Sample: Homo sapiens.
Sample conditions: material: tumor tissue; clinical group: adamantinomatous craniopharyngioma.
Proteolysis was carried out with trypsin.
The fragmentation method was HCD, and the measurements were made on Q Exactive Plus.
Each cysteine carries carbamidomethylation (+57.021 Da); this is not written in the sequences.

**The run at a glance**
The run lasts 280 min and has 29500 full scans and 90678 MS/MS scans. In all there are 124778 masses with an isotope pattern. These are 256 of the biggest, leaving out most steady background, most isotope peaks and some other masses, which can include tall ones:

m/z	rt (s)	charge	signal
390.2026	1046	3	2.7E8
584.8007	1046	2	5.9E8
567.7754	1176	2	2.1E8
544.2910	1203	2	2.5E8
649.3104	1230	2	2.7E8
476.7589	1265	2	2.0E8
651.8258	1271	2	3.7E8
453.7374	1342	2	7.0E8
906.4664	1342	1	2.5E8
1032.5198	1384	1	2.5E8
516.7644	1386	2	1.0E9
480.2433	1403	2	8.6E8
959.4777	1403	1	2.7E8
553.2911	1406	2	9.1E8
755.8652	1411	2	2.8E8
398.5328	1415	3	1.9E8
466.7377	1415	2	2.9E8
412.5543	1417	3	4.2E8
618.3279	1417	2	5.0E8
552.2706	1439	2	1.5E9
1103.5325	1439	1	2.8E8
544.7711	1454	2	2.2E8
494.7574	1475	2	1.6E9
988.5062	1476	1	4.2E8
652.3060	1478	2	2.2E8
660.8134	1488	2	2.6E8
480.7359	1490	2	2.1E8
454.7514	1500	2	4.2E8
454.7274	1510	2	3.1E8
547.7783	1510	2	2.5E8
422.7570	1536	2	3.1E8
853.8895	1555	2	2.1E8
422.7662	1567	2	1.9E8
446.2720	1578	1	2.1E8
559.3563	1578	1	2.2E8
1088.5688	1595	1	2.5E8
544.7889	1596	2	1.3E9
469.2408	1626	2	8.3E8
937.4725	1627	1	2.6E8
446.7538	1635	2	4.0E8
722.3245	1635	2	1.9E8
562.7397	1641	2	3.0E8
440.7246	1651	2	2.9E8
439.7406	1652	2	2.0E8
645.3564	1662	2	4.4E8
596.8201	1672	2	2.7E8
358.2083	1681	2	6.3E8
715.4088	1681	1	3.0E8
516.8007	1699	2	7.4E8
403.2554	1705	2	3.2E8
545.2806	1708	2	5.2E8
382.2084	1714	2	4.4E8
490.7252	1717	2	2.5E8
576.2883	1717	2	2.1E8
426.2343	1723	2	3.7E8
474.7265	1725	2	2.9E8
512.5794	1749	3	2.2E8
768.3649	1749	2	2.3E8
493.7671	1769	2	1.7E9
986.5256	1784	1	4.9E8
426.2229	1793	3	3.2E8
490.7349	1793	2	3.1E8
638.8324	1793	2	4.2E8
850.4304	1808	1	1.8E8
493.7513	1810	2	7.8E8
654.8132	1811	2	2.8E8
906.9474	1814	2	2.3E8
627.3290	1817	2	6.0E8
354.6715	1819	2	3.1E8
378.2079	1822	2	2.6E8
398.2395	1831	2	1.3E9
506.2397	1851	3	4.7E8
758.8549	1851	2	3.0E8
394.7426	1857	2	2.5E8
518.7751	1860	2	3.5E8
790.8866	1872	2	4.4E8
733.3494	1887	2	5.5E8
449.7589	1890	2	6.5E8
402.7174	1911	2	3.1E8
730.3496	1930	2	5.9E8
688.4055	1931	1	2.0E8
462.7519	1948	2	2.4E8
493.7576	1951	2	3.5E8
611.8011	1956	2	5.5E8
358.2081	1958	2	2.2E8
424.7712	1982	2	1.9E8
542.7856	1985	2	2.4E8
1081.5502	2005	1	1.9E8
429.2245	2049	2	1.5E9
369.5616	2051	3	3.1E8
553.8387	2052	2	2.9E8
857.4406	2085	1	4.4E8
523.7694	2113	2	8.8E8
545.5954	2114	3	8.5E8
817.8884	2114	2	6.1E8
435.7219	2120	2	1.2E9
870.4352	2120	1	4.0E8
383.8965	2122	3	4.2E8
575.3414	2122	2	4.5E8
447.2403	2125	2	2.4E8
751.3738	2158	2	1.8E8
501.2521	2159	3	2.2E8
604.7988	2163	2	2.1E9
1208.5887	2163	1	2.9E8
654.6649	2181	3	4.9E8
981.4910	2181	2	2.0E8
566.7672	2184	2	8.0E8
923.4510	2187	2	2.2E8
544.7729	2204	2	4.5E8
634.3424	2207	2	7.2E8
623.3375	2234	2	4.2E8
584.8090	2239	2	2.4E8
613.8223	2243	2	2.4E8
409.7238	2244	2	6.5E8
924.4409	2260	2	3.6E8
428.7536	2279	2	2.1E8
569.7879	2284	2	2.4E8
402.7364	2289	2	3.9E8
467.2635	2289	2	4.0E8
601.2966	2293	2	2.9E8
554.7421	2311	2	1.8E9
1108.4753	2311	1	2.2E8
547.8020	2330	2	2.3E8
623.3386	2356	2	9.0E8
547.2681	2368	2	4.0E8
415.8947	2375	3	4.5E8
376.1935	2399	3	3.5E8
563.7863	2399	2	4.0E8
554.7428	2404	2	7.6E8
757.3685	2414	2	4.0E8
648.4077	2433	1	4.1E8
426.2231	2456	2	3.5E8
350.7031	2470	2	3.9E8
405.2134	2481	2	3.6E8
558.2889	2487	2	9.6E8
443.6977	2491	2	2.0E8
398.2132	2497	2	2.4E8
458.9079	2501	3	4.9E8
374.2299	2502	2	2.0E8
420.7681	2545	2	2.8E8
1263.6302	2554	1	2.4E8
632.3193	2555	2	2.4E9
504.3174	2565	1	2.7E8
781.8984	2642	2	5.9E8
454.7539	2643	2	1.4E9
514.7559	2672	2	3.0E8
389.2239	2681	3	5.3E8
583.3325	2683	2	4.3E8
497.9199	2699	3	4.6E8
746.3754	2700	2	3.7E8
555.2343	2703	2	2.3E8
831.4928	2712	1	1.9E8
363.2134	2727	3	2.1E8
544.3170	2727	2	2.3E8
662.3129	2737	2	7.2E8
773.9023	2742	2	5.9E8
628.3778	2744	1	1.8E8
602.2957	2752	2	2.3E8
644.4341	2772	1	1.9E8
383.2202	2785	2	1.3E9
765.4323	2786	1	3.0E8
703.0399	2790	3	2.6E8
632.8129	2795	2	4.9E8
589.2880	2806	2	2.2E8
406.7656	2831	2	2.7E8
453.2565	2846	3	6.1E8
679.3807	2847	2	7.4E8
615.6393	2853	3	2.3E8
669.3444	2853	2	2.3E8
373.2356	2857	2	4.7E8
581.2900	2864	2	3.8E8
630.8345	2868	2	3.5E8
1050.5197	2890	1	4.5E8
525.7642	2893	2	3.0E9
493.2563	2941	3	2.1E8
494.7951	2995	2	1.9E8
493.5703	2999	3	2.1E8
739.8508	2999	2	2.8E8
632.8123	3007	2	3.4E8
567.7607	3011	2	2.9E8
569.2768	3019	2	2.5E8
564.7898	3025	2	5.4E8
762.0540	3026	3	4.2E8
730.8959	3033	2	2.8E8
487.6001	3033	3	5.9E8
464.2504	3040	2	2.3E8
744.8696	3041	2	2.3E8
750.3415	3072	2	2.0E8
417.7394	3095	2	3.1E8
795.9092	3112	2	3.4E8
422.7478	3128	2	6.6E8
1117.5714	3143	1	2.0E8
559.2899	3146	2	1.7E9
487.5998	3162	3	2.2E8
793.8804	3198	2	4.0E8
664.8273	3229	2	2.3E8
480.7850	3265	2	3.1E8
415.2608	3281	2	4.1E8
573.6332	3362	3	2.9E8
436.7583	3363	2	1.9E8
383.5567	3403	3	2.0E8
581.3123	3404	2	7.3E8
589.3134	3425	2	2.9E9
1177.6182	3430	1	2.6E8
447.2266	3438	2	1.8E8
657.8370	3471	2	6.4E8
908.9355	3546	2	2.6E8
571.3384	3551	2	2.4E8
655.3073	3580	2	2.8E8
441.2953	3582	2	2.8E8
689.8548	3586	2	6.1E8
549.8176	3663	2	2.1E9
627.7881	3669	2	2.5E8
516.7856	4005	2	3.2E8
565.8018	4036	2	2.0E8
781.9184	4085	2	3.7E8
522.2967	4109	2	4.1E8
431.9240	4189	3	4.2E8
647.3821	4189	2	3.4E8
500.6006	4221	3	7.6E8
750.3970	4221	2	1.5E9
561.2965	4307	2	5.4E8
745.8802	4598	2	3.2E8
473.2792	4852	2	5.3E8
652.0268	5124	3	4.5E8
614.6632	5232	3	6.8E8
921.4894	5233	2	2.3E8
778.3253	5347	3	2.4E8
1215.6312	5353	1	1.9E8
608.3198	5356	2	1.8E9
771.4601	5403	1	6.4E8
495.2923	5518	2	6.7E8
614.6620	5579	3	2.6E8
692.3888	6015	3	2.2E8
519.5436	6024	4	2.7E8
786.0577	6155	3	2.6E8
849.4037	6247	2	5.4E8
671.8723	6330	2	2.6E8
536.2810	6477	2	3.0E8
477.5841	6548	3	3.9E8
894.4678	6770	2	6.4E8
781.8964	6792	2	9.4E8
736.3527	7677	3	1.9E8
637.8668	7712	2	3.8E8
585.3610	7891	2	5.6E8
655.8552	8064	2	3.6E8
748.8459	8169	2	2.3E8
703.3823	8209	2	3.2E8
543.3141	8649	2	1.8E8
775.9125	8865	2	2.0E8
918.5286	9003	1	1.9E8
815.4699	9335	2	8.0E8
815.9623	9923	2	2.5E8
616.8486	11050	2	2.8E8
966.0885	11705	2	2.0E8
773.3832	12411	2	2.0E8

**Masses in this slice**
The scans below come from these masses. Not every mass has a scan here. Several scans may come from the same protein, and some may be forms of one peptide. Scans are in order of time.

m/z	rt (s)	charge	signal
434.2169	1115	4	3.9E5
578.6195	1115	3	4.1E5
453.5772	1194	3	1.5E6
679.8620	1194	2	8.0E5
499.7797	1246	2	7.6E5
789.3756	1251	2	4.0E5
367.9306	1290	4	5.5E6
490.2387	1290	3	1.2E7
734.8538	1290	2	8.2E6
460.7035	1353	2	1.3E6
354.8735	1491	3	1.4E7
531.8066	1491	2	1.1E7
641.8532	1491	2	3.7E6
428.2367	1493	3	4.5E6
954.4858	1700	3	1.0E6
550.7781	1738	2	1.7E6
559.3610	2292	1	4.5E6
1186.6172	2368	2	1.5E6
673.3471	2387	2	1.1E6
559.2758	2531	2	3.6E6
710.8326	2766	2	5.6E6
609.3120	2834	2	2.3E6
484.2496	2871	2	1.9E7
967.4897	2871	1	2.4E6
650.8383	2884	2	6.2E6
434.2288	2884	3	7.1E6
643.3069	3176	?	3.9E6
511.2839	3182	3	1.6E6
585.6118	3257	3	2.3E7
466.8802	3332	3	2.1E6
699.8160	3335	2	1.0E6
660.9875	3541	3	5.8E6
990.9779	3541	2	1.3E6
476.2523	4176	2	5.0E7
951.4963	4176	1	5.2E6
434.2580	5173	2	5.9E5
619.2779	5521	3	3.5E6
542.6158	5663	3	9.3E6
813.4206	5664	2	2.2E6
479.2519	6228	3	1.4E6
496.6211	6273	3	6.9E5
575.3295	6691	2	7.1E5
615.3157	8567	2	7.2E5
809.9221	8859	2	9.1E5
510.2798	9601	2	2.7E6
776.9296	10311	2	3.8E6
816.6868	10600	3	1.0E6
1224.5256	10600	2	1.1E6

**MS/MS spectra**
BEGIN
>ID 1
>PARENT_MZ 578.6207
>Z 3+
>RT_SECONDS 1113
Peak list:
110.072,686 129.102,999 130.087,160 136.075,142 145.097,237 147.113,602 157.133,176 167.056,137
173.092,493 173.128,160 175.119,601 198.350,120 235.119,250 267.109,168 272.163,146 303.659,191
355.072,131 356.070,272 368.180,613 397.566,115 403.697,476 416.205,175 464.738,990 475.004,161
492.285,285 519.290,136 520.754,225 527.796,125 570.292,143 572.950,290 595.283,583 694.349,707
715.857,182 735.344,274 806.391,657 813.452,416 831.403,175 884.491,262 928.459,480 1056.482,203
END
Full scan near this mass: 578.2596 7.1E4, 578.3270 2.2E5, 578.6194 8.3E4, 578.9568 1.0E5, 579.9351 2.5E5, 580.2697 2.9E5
Candidate peptides:
#1 RHSPQEAPHVQYER (0.99)
Peak annotations: 110.072: immonium H, 136.075: immonium Y, 175.119: y1, 235.119: PH internal, 303.659: b5²⁺, 368.180: b6²⁺, 403.697: b7²⁺, 416.205: y6²⁺, 464.738: y7²⁺, 520.754: b9²⁺, 570.292: b10²⁺, 572.950: prec-NH3³⁺, 595.283: y4, 694.349: y5, 715.857: b12²⁺, 735.344: b6, 806.391: b7, 831.403: y6, 928.459: y7

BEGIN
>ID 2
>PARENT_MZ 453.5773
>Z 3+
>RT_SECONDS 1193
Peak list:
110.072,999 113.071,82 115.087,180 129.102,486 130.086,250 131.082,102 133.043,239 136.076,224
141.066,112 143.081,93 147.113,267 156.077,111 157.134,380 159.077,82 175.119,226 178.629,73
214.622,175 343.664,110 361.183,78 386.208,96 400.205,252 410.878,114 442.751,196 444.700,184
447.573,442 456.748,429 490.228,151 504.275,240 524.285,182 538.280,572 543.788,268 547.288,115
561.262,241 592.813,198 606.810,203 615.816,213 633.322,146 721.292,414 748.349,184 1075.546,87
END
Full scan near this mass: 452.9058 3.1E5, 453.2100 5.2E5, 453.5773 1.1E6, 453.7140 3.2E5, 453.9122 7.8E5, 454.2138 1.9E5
Candidate peptides:
#1 RRDEELIYHK (0.99)
Peak annotations: 110.072: immonium H, 129.102: y1-H2O, 130.086: y1-NH3, 136.076: immonium Y, 147.113: y1, 214.622: b3²⁺, 343.664: b5²⁺, 400.205: b6²⁺, 447.573: prec-H2O³⁺, 456.748: b7²⁺, 538.280: b8²⁺, 606.810: b9²⁺, 1075.546: b8

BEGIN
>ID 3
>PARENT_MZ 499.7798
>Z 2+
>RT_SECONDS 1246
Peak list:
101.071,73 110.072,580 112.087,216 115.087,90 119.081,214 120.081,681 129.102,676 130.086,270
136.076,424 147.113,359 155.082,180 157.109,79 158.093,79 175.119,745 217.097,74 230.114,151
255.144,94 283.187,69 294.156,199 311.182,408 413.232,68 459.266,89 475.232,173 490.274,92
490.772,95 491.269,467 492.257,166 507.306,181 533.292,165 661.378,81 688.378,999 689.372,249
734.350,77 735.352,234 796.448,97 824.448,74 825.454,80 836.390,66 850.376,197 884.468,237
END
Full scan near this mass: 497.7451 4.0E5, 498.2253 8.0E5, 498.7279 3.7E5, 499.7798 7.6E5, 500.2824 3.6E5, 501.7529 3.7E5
Candidate peptides:
#1 PGRPVPGYR (0.98)
Peak annotations: 112.087: immonium R-NH3, 136.076: immonium Y, 155.082: b2, 157.109: y1-H2O, 158.093: y1-NH3, 175.119: y1, 283.187: a3, 294.156: b3-NH3, 311.182: b3, 475.232: y4-NH3, 490.274: b5-NH3, 490.772: prec-H2O²⁺, 491.269: prec-NH3²⁺, 492.257: y4, 507.306: b5, 661.378: b7, 688.378: y6, 796.448: a8, 824.448: b8, 884.468: y8-NH3

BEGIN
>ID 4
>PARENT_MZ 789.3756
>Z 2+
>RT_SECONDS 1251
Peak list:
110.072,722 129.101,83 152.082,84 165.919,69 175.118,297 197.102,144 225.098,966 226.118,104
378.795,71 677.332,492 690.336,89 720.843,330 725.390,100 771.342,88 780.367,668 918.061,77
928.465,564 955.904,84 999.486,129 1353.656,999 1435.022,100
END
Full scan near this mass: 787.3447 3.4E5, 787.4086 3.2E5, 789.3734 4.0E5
Candidate peptides:
#1 HSPQEAPHVQYER (0.90)
Peak annotations: 110.072: immonium H, 175.118: y1, 197.102: a2, 225.098: b2, 226.118: PQ internal, 677.332: y11²⁺, 720.843: y12²⁺, 780.367: prec-H2O²⁺, 928.465: y7, 1353.656: y11

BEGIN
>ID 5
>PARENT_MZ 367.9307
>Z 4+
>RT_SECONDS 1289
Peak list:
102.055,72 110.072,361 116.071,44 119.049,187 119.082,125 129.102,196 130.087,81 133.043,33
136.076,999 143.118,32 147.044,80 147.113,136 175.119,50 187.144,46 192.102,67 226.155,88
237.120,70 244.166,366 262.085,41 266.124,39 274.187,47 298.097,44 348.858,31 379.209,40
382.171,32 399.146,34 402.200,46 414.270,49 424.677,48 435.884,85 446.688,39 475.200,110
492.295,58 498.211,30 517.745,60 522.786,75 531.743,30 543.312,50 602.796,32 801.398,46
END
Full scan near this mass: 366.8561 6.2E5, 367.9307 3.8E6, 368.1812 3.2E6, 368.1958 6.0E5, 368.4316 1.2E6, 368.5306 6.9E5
Candidate peptides:
#1 YTCHVQHEGLPK (0.99)
Peak annotations: 102.055: immonium E, 110.072: immonium H, 129.102: y1-H2O, 130.087: y1-NH3, 133.043: immonium C(cam), 136.076: immonium Y, 147.113: y1, 226.155: y2-H2O, 237.120: a2, 244.166: y2, 262.085: TC internal, 266.124: QH internal, 298.097: CH internal, 348.858: y9³⁺, 399.146: TCH internal, 402.200: y10³⁺, 414.270: y4, 435.884: y11³⁺, 498.211: TCHV internal, 522.786: y9²⁺, 543.312: y5, 602.796: y10²⁺

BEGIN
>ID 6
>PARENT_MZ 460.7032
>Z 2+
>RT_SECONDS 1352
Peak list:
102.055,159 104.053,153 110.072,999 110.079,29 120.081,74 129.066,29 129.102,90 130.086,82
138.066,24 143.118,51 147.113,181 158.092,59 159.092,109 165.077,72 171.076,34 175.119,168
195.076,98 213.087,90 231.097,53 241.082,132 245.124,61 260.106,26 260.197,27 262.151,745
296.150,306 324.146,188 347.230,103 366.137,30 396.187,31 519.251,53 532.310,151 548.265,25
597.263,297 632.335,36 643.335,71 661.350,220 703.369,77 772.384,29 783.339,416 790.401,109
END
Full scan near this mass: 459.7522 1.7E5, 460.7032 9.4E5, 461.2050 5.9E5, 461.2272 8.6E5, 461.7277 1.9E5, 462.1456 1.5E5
Candidate peptides:
#1 HWGYDSR (0.95)
Peak annotations: 110.072: immonium H, 158.092: y1-NH3, 159.092: immonium W, 175.119: y1, 245.124: y2-NH3, 262.151: y2, 296.150: a2, 324.146: b2, 597.263: y5, 783.339: y6

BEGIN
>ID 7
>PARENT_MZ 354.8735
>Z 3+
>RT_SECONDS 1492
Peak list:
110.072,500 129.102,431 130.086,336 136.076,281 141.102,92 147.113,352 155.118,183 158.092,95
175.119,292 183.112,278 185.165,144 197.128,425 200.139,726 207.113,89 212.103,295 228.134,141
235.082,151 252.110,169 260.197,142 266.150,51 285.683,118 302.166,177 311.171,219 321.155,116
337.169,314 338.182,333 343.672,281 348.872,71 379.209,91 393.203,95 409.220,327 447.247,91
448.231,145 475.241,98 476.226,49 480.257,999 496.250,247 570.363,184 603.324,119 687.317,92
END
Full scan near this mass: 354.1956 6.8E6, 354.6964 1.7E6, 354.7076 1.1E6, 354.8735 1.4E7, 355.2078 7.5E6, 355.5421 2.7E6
Candidate peptides:
#1 QLNHPNVIK (0.90)
Peak annotations: 110.072: immonium H, 129.102: y1-H2O, 130.086: y1-NH3, 147.113: y1, 260.197: y2, 285.683: y5²⁺, 311.171: PNV internal, 338.182: b3-H2O, 343.672: b6-H2O²⁺, 348.872: prec-H2O³⁺, 393.203: b7-H2O²⁺, 448.231: HPNV internal, 475.241: b4-H2O, 476.226: b4-NH3, 570.363: y5, 687.317: b6-NH3

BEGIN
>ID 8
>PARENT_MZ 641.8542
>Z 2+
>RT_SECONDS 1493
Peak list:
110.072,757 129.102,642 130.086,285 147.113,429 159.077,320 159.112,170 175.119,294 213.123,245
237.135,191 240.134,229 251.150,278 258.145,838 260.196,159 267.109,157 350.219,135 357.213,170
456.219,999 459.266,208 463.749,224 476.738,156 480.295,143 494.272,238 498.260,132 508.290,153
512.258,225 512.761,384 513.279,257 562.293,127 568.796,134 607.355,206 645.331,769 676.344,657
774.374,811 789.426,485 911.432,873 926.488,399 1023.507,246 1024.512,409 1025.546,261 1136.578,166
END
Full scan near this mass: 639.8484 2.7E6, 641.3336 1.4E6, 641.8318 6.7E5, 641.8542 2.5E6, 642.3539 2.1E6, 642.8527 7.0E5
Candidate peptides:
#1 KEVHLGACGALK (0.90)
Peak annotations: 110.072: immonium H, 129.102: y1-H2O, 130.086: y1-NH3, 147.113: y1, 237.135: VH internal, 240.134: b2-H2O, 251.150: HL internal, 258.145: b2, 260.196: y2, 350.219: VHL internal, 357.213: b3, 463.749: y9²⁺, 476.738: b9²⁺, 494.272: b4, 512.258: b10²⁺, 513.279: y10²⁺, 568.796: b11²⁺, 607.355: b5, 676.344: y7, 789.426: y8, 926.488: y9, 1023.507: b10, 1025.546: y10, 1136.578: b11

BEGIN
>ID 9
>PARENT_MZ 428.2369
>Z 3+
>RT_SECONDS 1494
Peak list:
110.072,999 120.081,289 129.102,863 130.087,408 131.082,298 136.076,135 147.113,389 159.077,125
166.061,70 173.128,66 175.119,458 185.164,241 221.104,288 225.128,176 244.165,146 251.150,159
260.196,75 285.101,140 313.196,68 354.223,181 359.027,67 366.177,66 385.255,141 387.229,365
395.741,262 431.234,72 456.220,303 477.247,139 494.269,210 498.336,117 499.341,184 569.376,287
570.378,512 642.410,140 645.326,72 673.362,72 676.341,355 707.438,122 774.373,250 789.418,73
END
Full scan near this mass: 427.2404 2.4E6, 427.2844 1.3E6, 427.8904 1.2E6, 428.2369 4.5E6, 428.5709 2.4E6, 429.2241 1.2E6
The same neutral mass as scan 8, in a different charge state and at about the same time. Recurring here: scan 8's b4, y1, y2, y7 and y8.
Candidate peptides:
#1 KEVHLGACGALK (0.90)
Peak annotations: 110.072: immonium H, 129.102: y1-H2O, 130.087: y1-NH3, 147.113: y1, 260.196: y2, 366.177: EVH internal, 477.247: b4-NH3, 494.269: b4, 676.341: y7, 789.418: y8

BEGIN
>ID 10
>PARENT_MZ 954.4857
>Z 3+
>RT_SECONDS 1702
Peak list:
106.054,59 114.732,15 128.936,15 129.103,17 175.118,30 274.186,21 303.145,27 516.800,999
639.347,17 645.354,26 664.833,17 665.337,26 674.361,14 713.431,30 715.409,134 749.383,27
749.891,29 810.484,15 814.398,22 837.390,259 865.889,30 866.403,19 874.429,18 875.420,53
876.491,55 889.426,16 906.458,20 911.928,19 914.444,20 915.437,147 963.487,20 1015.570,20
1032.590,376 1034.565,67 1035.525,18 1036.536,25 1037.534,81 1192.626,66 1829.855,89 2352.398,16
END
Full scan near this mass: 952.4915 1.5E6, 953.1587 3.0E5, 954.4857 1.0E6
Candidate peptides:
#1 KESCITYHLLYFNCALRWFALR (0.60)
#2 another sequence or form (0.40)
Peak annotations: 175.118: y1, 516.800: y8²⁺, 915.437: b14²⁺, 1015.570: y8-NH3, 1032.590: y8, 1192.626: y9, 1829.855: b14

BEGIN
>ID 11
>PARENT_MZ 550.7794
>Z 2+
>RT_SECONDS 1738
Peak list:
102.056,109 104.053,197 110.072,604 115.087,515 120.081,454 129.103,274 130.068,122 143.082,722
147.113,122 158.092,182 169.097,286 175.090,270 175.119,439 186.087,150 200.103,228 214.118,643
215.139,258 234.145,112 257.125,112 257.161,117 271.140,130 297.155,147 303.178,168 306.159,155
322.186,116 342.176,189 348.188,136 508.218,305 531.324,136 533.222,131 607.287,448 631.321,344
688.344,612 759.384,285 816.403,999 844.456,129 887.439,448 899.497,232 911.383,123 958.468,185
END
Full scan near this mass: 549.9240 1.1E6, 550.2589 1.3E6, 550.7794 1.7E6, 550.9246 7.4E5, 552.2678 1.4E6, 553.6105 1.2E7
Candidate peptides:
#1 AAAAGAGPEMVR (0.99)
Peak annotations: 102.056: immonium E, 104.053: immonium M, 115.087: a2, 143.082: b2, 158.092: y1-NH3, 175.119: y1, 186.087: GAG internal, 200.103: AAG internal, 214.118: b3, 257.125: AGAG internal, 257.161: y2-NH3, 271.140: AAAG internal, 342.176: b5, 631.321: y5, 688.344: y6, 759.384: y7, 816.403: y8, 887.439: y9, 958.468: y10

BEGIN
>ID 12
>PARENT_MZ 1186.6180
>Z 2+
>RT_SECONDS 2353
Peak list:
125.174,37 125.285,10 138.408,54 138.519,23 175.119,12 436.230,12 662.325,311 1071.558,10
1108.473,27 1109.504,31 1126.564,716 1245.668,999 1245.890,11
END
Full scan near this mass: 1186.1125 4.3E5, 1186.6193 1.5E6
Candidate peptides: unidentified

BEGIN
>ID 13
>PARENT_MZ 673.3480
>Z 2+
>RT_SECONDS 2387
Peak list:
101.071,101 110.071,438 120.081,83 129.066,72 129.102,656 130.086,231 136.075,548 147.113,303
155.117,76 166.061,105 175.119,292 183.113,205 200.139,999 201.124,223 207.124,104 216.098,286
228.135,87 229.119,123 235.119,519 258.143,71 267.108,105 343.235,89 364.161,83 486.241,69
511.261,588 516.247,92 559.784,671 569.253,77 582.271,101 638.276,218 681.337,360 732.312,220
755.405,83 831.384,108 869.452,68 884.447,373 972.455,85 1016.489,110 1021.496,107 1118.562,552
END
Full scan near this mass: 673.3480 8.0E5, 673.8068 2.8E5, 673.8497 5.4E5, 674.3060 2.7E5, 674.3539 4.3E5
Candidate peptides:
#1 NIPHEAFVYQK (0.99)
Peak annotations: 101.071: immonium Q, 110.071: immonium H, 120.081: immonium F, 129.102: y1-H2O, 130.086: y1-NH3, 136.075: immonium Y, 147.113: y1, 200.139: a2, 207.124: PH-CO internal, 228.135: b2, 235.119: PH internal, 258.143: y2-NH3, 267.108: HE internal, 364.161: PHE internal, 511.261: y8²⁺, 559.784: y9²⁺, 681.337: PHEAFV internal, 755.405: y6, 884.447: y7, 1021.496: y8, 1118.562: y9

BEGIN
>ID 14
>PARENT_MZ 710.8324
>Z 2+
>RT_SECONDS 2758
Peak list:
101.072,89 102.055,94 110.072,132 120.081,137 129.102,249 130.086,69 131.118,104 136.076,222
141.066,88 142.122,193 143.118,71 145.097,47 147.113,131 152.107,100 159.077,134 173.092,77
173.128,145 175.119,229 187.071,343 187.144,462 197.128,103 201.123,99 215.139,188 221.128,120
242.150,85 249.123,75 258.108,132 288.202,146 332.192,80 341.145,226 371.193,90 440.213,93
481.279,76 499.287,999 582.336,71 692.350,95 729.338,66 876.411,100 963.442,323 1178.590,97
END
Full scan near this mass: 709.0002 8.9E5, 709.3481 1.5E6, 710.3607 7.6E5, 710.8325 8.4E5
Candidate peptides:
#1 GEATVSFDDPPSAK (0.99)
Peak annotations: 102.055: immonium E, 120.081: immonium F, 129.102: y1-H2O, 130.086: y1-NH3, 145.097: AT-CO internal, 147.113: y1, 159.077: a2, 173.092: AT internal, 187.071: b2, 201.123: y2-NH3, 258.108: b3, 341.145: b4-H2O, 440.213: b5-H2O, 481.279: y5-H2O, 499.287: y5, 729.338: y7, 876.411: y8, 963.442: y9

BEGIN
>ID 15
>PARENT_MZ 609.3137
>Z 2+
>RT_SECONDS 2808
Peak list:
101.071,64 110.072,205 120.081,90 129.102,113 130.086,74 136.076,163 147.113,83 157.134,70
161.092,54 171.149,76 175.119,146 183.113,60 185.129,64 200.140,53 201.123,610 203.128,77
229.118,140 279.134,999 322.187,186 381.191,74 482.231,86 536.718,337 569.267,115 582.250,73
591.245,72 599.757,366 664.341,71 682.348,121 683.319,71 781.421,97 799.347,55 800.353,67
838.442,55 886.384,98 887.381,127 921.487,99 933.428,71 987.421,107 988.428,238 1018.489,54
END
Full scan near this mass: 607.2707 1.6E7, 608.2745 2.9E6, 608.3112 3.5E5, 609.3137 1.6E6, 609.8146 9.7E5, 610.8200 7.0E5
Candidate peptides:
#1 TTAAHSLVGTPY (0.99)
Peak annotations: 110.072: immonium H, 136.076: immonium Y, 279.134: y2, 482.231: b5, 569.267: b6, 664.341: b7-H2O, 682.348: b7, 781.421: b8, 838.442: b9, 921.487: b10-H2O

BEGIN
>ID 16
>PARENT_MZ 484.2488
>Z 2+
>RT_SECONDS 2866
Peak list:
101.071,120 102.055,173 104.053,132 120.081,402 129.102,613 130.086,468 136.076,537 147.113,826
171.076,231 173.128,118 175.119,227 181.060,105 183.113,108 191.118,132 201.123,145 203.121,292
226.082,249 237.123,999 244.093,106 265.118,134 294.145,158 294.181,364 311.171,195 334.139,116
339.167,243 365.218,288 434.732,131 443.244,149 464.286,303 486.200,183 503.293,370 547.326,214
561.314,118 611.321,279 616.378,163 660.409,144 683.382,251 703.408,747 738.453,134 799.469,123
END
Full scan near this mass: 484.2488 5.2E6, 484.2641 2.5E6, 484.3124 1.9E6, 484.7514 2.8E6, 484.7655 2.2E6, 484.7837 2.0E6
Candidate peptides:
#1 ENIM[Oxidation]VAFK (0.99)
Peak annotations: 102.055: a1, 104.053: immonium M, 120.081: immonium F, 129.102: y1-H2O, 130.086: y1-NH3, 147.113: y1, 226.082: b2-H2O, 244.093: b2, 294.181: y2, 339.167: b3-H2O, 365.218: y3, 464.286: y4, 486.200: b4-H2O, 547.326: y5-CH4SO, 611.321: y5, 660.409: y6-CH4SO

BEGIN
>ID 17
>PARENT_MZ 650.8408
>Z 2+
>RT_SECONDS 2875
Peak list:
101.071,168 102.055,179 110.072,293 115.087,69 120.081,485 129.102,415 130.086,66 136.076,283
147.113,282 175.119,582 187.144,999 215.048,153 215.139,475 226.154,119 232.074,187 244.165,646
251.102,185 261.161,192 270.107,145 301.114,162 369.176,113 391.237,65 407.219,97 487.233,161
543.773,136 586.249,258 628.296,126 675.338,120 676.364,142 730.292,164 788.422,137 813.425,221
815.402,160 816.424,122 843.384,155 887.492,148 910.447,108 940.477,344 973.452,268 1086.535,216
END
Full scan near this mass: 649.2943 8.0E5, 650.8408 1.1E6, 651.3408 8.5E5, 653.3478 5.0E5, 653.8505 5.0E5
Candidate peptides:
#1 TIICHVEGFPK (0.99)
Peak annotations: 102.055: immonium E, 110.072: immonium H, 120.081: immonium F, 129.102: y1-H2O, 130.086: y1-NH3, 147.113: y1, 187.144: a2, 215.139: b2, 226.154: y2-H2O, 244.165: y2, 391.237: y3, 407.219: y7²⁺, 487.233: y8²⁺, 543.773: y9²⁺, 676.364: y6, 813.425: y7, 910.447: b8, 973.452: y8, 1086.535: y9

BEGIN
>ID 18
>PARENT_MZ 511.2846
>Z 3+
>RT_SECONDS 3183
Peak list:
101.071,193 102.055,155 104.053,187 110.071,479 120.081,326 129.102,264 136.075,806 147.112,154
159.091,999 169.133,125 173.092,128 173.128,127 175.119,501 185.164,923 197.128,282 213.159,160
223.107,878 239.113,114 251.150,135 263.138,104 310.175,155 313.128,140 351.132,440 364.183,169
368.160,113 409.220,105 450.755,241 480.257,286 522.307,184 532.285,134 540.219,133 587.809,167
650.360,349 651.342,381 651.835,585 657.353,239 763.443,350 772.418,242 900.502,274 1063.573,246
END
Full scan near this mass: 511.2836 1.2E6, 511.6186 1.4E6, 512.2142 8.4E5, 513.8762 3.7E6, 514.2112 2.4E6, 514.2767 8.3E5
Candidate peptides:
#1 VIQQYHLQYLAR (0.99)
Peak annotations: 101.071: immonium Q, 110.071: immonium H, 136.075: immonium Y, 175.119: y1, 185.164: a2, 213.159: b2, 251.150: HL internal, 450.755: y7²⁺, 522.307: y4, 532.285: y8²⁺, 650.360: y5, 651.835: y10-NH3²⁺, 763.443: y6, 900.502: y7, 1063.573: y8

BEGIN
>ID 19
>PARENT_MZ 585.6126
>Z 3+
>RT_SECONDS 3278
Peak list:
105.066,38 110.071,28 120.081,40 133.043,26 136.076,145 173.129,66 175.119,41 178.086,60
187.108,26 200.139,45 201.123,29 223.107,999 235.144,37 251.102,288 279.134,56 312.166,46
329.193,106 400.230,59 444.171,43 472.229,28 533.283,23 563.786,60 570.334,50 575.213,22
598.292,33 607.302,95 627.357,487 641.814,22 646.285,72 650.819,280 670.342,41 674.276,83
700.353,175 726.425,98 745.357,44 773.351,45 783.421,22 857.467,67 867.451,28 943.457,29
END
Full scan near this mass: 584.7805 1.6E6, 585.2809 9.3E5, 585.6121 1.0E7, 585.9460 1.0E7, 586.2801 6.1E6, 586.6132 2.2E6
Candidate peptides:
#1 GGMGGSDRGGFNKFGGPR picked at isotope +1 (0.55)
#2 another sequence or form (0.45)
Peak annotations: 120.081: immonium F, 175.119: y1, 312.166: y3-NH3, 329.193: y3, 533.283: y5

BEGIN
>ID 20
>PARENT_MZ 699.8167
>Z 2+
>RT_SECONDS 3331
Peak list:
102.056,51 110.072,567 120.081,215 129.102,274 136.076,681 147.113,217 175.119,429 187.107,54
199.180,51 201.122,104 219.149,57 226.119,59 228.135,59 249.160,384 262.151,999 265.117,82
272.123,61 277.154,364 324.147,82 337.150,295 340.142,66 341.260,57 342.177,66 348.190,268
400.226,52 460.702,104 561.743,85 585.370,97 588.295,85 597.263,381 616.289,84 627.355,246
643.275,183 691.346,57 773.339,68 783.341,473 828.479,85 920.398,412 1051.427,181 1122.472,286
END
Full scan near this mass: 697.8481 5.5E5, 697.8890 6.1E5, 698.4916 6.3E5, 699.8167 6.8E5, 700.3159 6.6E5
Relative to scan 6, this peptide measures about 478.23 Da heavier. Shared peaks include that scan's y1, y2, y5 and y6.
Candidate peptides:
#1 IYAMHWGYDSR (0.99)
Peak annotations: 110.072: immonium H, 136.076: immonium Y, 175.119: y1, 249.160: a2, 262.151: y2, 277.154: b2, 324.147: HW internal, 340.142: AMH internal, 348.190: b3, 460.702: y7²⁺, 561.743: y9²⁺, 588.295: a5, 597.263: y5, 616.289: b5, 643.275: y10²⁺, 783.341: y6, 920.398: y7, 1122.472: y9

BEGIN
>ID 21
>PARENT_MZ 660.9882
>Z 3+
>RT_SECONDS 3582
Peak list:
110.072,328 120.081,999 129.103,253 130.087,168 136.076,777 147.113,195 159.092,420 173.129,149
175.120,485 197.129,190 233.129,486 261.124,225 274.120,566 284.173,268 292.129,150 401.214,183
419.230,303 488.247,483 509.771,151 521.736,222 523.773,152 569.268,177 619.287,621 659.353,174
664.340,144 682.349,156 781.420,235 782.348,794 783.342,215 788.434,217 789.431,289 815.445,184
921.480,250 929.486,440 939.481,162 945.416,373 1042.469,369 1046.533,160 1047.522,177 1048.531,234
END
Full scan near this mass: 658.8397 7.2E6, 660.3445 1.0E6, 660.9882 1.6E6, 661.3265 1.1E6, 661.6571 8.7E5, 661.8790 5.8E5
Compared with scan 15, the neutral mass is about 763.33 Da heavier. Shared peaks include that scan's b6, b7 and b8. Shifted by that mass: that scan's y2 to 1042.469 (y8 here).
Candidate peptides:
#1 TTAAHSLVGTPYYMSPER (0.99)
Peak annotations: 110.072: immonium H, 136.076: immonium Y, 175.120: y1, 233.129: PY-CO internal, 261.124: PY internal, 401.214: y3, 488.247: y4, 509.771: b11-H2O²⁺, 521.736: y8²⁺, 569.268: b6, 619.287: y5, 664.340: b7-H2O, 682.349: b7, 781.420: b8, 782.348: y6, 921.480: b10-H2O, 939.481: b10, 945.416: y7, 1042.469: y8

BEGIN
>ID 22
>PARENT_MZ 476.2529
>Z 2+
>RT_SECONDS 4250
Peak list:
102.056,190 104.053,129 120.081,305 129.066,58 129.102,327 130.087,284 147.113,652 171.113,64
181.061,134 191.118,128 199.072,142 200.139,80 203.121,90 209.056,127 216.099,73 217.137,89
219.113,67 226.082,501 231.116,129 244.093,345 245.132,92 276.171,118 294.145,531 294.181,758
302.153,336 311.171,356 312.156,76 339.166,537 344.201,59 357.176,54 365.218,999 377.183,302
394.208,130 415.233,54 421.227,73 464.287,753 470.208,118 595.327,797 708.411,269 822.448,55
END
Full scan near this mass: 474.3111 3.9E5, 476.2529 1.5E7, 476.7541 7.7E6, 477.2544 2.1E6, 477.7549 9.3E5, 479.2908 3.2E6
Against scan 16, the neutral mass is about 15.99 Da lighter. Shared peaks include that scan's b2, y1, y2, y3 and y4. Moved by the same mass: that scan's y5 to 595.327.
Candidate peptides:
#1 ENIMVAFK (0.99)
Peak annotations: 102.056: a1, 104.053: immonium M, 120.081: immonium F, 129.102: y1-H2O, 130.087: y1-NH3, 147.113: y1, 171.113: VA internal, 191.118: AF-CO internal, 203.121: MV-CO internal, 216.099: a2, 217.137: IM-CO internal, 219.113: AF internal, 226.082: b2-H2O, 231.116: MV internal, 244.093: b2, 245.132: IM internal, 276.171: y2-H2O, 294.181: y2, 302.153: MVA internal, 339.166: b3-H2O, 344.201: IMV internal, 357.176: b3, 365.218: y3, 464.287: y4, 470.208: b4-H2O, 595.327: y5, 708.411: y6, 822.448: y7

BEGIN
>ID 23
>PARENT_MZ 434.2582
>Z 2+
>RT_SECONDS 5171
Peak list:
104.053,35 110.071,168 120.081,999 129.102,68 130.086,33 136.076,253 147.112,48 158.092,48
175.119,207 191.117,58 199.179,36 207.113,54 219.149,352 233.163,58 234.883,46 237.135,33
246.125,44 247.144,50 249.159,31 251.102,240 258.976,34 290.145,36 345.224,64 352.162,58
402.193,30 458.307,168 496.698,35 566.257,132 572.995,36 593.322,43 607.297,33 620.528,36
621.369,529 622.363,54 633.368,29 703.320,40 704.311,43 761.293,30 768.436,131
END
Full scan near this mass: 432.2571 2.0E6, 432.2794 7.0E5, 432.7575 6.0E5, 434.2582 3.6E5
Candidate peptides:
#1 VFYIGLR (0.99)
Peak annotations: 120.081: immonium F, 136.076: immonium Y, 158.092: y1-NH3, 175.119: y1, 219.149: a2, 247.144: b2, 345.224: y3, 458.307: y4, 621.369: y5, 768.436: y6

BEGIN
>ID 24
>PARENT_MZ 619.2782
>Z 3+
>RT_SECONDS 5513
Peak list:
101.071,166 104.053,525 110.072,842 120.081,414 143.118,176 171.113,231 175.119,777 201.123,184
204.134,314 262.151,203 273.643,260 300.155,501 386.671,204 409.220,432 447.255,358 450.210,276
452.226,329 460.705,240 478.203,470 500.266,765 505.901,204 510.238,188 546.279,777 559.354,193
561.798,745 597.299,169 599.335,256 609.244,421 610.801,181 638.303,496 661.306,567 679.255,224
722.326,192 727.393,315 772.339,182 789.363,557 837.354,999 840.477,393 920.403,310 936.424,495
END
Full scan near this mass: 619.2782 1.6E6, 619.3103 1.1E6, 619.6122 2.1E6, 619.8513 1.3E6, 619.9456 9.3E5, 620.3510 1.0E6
Candidate peptides:
#1 [Gln->pyro-Glu]-QQTHMLDVMQDHFSR (0.99)
Peak annotations: 101.071: immonium Q, 104.053: immonium M, 110.072: immonium H, 120.081: immonium F, 175.119: y1, 262.151: y2, 273.643: y4²⁺, 386.671: y6-NH3²⁺, 409.220: y3, 450.210: a4, 460.705: y7²⁺, 478.203: b4, 505.901: y12³⁺, 510.238: y8²⁺, 546.279: y4, 609.244: b5, 661.306: y5, 722.326: b6, 772.339: y6-NH3, 789.363: y6, 837.354: b7, 920.403: y7, 936.424: b8
Likely also present: VAEVLQVPPMR (2+), giving 171.113: b2, 300.155: b3, 500.266: y4, 599.335: y5, 727.393: y6, 840.477: y7

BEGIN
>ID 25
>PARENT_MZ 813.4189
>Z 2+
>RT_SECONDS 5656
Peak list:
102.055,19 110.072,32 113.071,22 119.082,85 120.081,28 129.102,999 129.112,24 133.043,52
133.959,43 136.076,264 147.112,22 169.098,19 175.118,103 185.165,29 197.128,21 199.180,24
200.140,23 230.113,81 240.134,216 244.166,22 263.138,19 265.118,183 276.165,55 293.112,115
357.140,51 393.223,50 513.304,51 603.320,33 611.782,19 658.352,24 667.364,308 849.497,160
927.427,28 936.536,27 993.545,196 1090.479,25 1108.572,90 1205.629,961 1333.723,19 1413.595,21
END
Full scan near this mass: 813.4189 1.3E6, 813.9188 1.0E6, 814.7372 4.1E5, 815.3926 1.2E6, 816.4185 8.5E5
Candidate peptides:
#1 YEKPDGSPVFIAFR (0.99)
Peak annotations: 102.055: immonium E, 120.081: immonium F, 129.112: immonium R, 136.076: immonium Y, 175.118: y1, 197.128: PV internal, 265.118: a2, 293.112: b2, 357.140: PDGS internal, 393.223: y3, 603.320: y11²⁺, 658.352: y12-H2O²⁺, 667.364: y12²⁺, 849.497: y7, 936.536: y8, 993.545: y9, 1108.572: y10, 1205.629: y11, 1333.723: y12

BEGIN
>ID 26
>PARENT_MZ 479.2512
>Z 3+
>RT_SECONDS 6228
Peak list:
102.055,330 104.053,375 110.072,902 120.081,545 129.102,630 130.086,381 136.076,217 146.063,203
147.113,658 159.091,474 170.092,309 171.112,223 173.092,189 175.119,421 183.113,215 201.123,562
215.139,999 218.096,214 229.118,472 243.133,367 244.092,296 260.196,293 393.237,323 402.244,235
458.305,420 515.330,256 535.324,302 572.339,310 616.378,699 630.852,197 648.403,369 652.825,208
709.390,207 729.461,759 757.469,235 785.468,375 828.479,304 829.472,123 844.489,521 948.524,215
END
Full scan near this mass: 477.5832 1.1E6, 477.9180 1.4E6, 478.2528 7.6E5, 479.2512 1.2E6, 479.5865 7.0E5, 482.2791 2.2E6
Candidate peptides:
#1 LENMYHLFQLK (0.99)
Peak annotations: 102.055: immonium E, 104.053: immonium M, 110.072: immonium H, 120.081: immonium F, 129.102: y1-H2O, 130.086: y1-NH3, 136.076: immonium Y, 147.113: y1, 215.139: a2, 243.133: b2, 244.092: EN internal, 260.196: y2, 393.237: y6²⁺, 535.324: y4, 648.403: y5, 652.825: y10-H2O²⁺, 785.468: y6, 948.524: y7
Likely also present: IDLTLLNR (2+), giving 175.119: y1, 229.118: b2, 402.244: y3, 515.330: y4, 616.378: y5, 729.461: y6, 844.489: y7

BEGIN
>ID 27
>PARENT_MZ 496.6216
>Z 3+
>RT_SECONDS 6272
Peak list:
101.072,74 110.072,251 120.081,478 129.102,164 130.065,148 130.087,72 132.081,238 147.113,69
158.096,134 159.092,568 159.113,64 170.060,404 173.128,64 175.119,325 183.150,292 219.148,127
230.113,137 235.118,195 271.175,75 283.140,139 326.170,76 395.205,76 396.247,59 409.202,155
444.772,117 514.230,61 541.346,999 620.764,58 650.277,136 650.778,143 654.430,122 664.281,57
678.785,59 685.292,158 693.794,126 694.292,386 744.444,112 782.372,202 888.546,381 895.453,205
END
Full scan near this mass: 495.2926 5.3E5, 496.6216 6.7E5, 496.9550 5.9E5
Candidate peptides:
#1 WATQLPHIPVAVR (0.90)
Peak annotations: 101.072: immonium Q, 110.072: immonium H, 159.092: immonium W, 175.119: y1, 230.113: TQ internal, 235.118: PH internal, 271.175: y5²⁺, 396.247: y7²⁺, 409.202: b7-NH3²⁺, 444.772: y8²⁺, 541.346: y5, 654.430: y6, 888.546: y8

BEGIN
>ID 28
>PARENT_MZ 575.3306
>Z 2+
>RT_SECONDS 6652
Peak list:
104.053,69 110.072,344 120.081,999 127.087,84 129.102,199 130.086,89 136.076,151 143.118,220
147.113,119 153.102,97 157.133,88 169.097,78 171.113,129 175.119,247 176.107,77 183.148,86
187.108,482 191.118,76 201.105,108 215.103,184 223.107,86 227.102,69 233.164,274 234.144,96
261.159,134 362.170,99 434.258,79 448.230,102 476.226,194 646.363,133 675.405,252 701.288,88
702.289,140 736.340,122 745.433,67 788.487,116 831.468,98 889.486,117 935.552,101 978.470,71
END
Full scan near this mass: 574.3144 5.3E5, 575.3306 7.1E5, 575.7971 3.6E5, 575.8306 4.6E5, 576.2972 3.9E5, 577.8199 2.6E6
Candidate peptides:
#1 DVFIIQTVSK (0.99)
Peak annotations: 120.081: immonium F, 129.102: y1-H2O, 130.086: y1-NH3, 147.113: y1, 187.108: a2, 215.103: b2, 233.164: FI-CO internal, 234.144: y2, 261.159: FI internal, 362.170: b3, 434.258: y4, 675.405: y6, 788.487: y7, 935.552: y8

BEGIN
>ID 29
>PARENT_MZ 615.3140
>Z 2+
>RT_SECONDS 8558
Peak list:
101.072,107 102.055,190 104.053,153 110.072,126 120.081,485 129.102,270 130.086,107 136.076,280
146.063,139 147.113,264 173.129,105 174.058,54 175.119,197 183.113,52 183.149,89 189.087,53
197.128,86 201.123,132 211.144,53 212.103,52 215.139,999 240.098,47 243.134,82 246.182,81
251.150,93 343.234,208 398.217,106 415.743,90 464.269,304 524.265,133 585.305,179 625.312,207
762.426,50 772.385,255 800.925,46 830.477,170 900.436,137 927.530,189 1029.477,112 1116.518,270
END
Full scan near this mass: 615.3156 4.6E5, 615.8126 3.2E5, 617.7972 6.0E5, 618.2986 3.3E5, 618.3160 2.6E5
Candidate peptides:
#1 [Acetyl]-MEPPNLYPVK (0.99)
Peak annotations: 102.055: immonium E, 104.053: immonium M, 129.102: y1-H2O, 130.086: y1-NH3, 136.076: immonium Y, 146.063: a1, 147.113: y1, 174.058: b1, 246.182: y2, 343.234: y3, 415.743: y7²⁺, 464.269: y8²⁺, 585.305: PPNLY internal, 830.477: y7, 927.530: y8

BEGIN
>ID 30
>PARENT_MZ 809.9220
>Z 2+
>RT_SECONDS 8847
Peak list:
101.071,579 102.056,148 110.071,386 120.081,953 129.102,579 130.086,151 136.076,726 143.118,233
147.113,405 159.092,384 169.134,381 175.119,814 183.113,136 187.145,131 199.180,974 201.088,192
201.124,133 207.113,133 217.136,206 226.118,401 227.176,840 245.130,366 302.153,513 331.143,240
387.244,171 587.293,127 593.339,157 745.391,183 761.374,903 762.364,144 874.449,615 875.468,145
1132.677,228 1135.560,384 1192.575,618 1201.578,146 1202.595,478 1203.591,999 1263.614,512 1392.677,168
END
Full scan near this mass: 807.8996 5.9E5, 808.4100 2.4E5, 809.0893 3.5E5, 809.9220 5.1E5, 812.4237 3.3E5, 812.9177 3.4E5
Candidate peptides:
#1 LLEAGNFICQALNR (0.99)
Peak annotations: 101.071: immonium Q, 102.056: immonium E, 120.081: immonium F, 175.119: y1, 199.180: a2, 201.088: EA internal, 227.176: b2, 745.391: b7, 761.374: y6, 874.449: y7, 1135.560: y9, 1192.575: y10, 1263.614: y11, 1392.677: y12

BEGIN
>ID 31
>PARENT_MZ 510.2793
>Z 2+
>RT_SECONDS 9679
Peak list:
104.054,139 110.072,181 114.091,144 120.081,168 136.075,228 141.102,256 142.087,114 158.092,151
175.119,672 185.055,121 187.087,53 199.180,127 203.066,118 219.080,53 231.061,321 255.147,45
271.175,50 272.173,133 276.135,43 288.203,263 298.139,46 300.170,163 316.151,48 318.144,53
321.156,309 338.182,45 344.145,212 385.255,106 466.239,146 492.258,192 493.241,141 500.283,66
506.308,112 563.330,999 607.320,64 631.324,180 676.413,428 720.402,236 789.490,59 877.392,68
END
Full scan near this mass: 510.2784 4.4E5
Candidate peptides:
#1 DDLLGFALR (0.99)
Peak annotations: 120.081: immonium F, 158.092: y1-NH3, 175.119: y1, 203.066: a2, 231.061: b2, 271.175: y2-NH3, 276.135: GFA internal, 288.203: y2, 316.151: a3, 344.145: b3, 506.308: y4, 563.330: y5, 676.413: y6, 789.490: y7

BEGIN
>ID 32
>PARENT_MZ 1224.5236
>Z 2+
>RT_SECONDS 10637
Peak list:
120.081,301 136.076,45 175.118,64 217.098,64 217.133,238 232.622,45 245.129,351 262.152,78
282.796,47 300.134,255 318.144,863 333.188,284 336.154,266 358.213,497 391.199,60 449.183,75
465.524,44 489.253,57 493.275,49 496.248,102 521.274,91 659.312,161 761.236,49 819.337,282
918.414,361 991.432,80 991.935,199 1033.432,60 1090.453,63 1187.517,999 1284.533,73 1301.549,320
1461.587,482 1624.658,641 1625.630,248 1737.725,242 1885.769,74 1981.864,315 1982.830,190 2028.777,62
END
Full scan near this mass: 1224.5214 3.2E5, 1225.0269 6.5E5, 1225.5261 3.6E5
Candidate peptides:
#1 FSTMPFLYCNPGDVCYYASR (0.99)
Peak annotations: 120.081: immonium F, 136.076: immonium Y, 175.118: y1, 217.098: b2-H2O, 245.129: y2-NH3, 262.152: y2, 318.144: b3-H2O, 333.188: y3, 336.154: b3, 358.213: PFL internal, 449.183: b4-H2O, 489.253: MPFL internal, 496.248: y4, 521.274: PFLY internal, 659.312: y5, 819.337: y6, 918.414: y7, 991.432: y16²⁺, 1033.432: y8, 1090.453: y9, 1187.517: y10, 1284.533: y11-NH3, 1301.549: y11, 1461.587: y12, 1624.658: y13, 1737.725: y14, 1981.864: y16

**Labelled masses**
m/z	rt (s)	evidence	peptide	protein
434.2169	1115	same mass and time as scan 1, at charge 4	RHSPQEAPHVQYER	CNTFR
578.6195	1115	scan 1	RHSPQEAPHVQYER	CNTFR
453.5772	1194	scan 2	RRDEELIYHK	ECE1
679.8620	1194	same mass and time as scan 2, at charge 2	RRDEELIYHK	ECE1
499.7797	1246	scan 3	PGRPVPGYR	CNTNAP1
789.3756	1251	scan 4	HSPQEAPHVQYER	CNTFR
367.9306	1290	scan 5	YTCHVQHEGLPK	HLA-A (or a close relative)
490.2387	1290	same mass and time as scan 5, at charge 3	YTCHVQHEGLPK	HLA-A (or a close relative)
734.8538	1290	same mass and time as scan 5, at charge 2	YTCHVQHEGLPK	HLA-A (or a close relative)
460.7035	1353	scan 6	HWGYDSR	GNB4
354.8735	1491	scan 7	QLNHPNVIK	NEK7
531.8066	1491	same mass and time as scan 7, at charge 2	QLNHPNVIK	NEK7
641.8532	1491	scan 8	KEVHLGACGALK	CTNND1
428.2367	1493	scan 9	KEVHLGACGALK	CTNND1
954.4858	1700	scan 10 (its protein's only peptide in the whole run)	KESCITYHLLYFNCALRWFALR (uncertain)	ABCC12, if the peptide is right (rests on one peptide)
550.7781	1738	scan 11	AAAAGAGPEMVR	MAPK1
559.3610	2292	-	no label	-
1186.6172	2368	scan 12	no label	-
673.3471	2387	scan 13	NIPHEAFVYQK	PANK4
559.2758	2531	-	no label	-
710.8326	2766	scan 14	GEATVSFDDPPSAK	FUS (or a close relative)
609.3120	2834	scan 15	TTAAHSLVGTPY	NEK7 (or a close relative)
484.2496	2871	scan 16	ENIM[Oxidation]VAFK	AQP4
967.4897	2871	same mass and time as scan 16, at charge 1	ENIM[Oxidation]VAFK	AQP4
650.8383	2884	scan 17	TIICHVEGFPK	ALCAM
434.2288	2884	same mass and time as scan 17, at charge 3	TIICHVEGFPK	ALCAM
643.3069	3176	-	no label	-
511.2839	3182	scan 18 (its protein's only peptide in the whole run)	VIQQYHLQYLAR	NCKAP1L (rests on one peptide)
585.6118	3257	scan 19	GGMGGSDRGGFNKFGGPR picked at isotope +1 (uncertain)	FUS, if the peptide is right
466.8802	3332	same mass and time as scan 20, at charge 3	IYAMHWGYDSR	GNB4
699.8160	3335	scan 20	IYAMHWGYDSR	GNB4
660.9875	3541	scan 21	TTAAHSLVGTPYYMSPER	NEK7 (or a close relative)
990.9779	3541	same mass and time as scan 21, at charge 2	TTAAHSLVGTPYYMSPER	NEK7 (or a close relative)
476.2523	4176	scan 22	ENIMVAFK	AQP4
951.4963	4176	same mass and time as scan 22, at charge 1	ENIMVAFK	AQP4
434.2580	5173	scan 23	VFYIGLR	PITHD1
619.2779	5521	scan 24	[Gln->pyro-Glu]-QQTHMLDVMQDHFSR	CLU
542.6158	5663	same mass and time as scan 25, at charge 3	YEKPDGSPVFIAFR	ALCAM
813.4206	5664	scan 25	YEKPDGSPVFIAFR	ALCAM
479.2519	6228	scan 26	LENMYHLFQLK	SPTB
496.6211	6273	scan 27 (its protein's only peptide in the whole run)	WATQLPHIPVAVR	BBS9 (rests on one peptide)
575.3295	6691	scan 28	DVFIIQTVSK	PRPSAP2
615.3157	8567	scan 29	[Acetyl]-MEPPNLYPVK	DESI1
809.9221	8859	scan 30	LLEAGNFICQALNR	HMGCL
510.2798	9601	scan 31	DDLLGFALR	PSAT1
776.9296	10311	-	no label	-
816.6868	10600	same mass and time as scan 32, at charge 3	FSTMPFLYCNPGDVCYYASR	COL4A2
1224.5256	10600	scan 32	FSTMPFLYCNPGDVCYYASR	COL4A2

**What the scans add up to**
- Scans 1 and 4: 2 peptides of Ciliary neurotrophic factor receptor subunit alpha (CNTFR, P26992). These scans cover residues 24-37 of its 372 residues.
- Scans 6 and 20: 2 peptides of Guanine nucleotide-binding protein subunit beta-4 (GNB4, Q9HAV0). These scans cover residues 58-68 of its 340 residues.
- Scans 7, 15 and 21: 3 peptides of Serine/threonine-protein kinase Nek7 (NEK7, Q8TDX7). These scans cover residues 88-96 and 190-207 of its 302 residues. 2 of the peptides could also come from a close relative.
- Scans 17 and 25: 2 peptides of CD166 antigen (ALCAM, Q13740). These scans cover residues 58-71 and 432-442 of its 583 residues.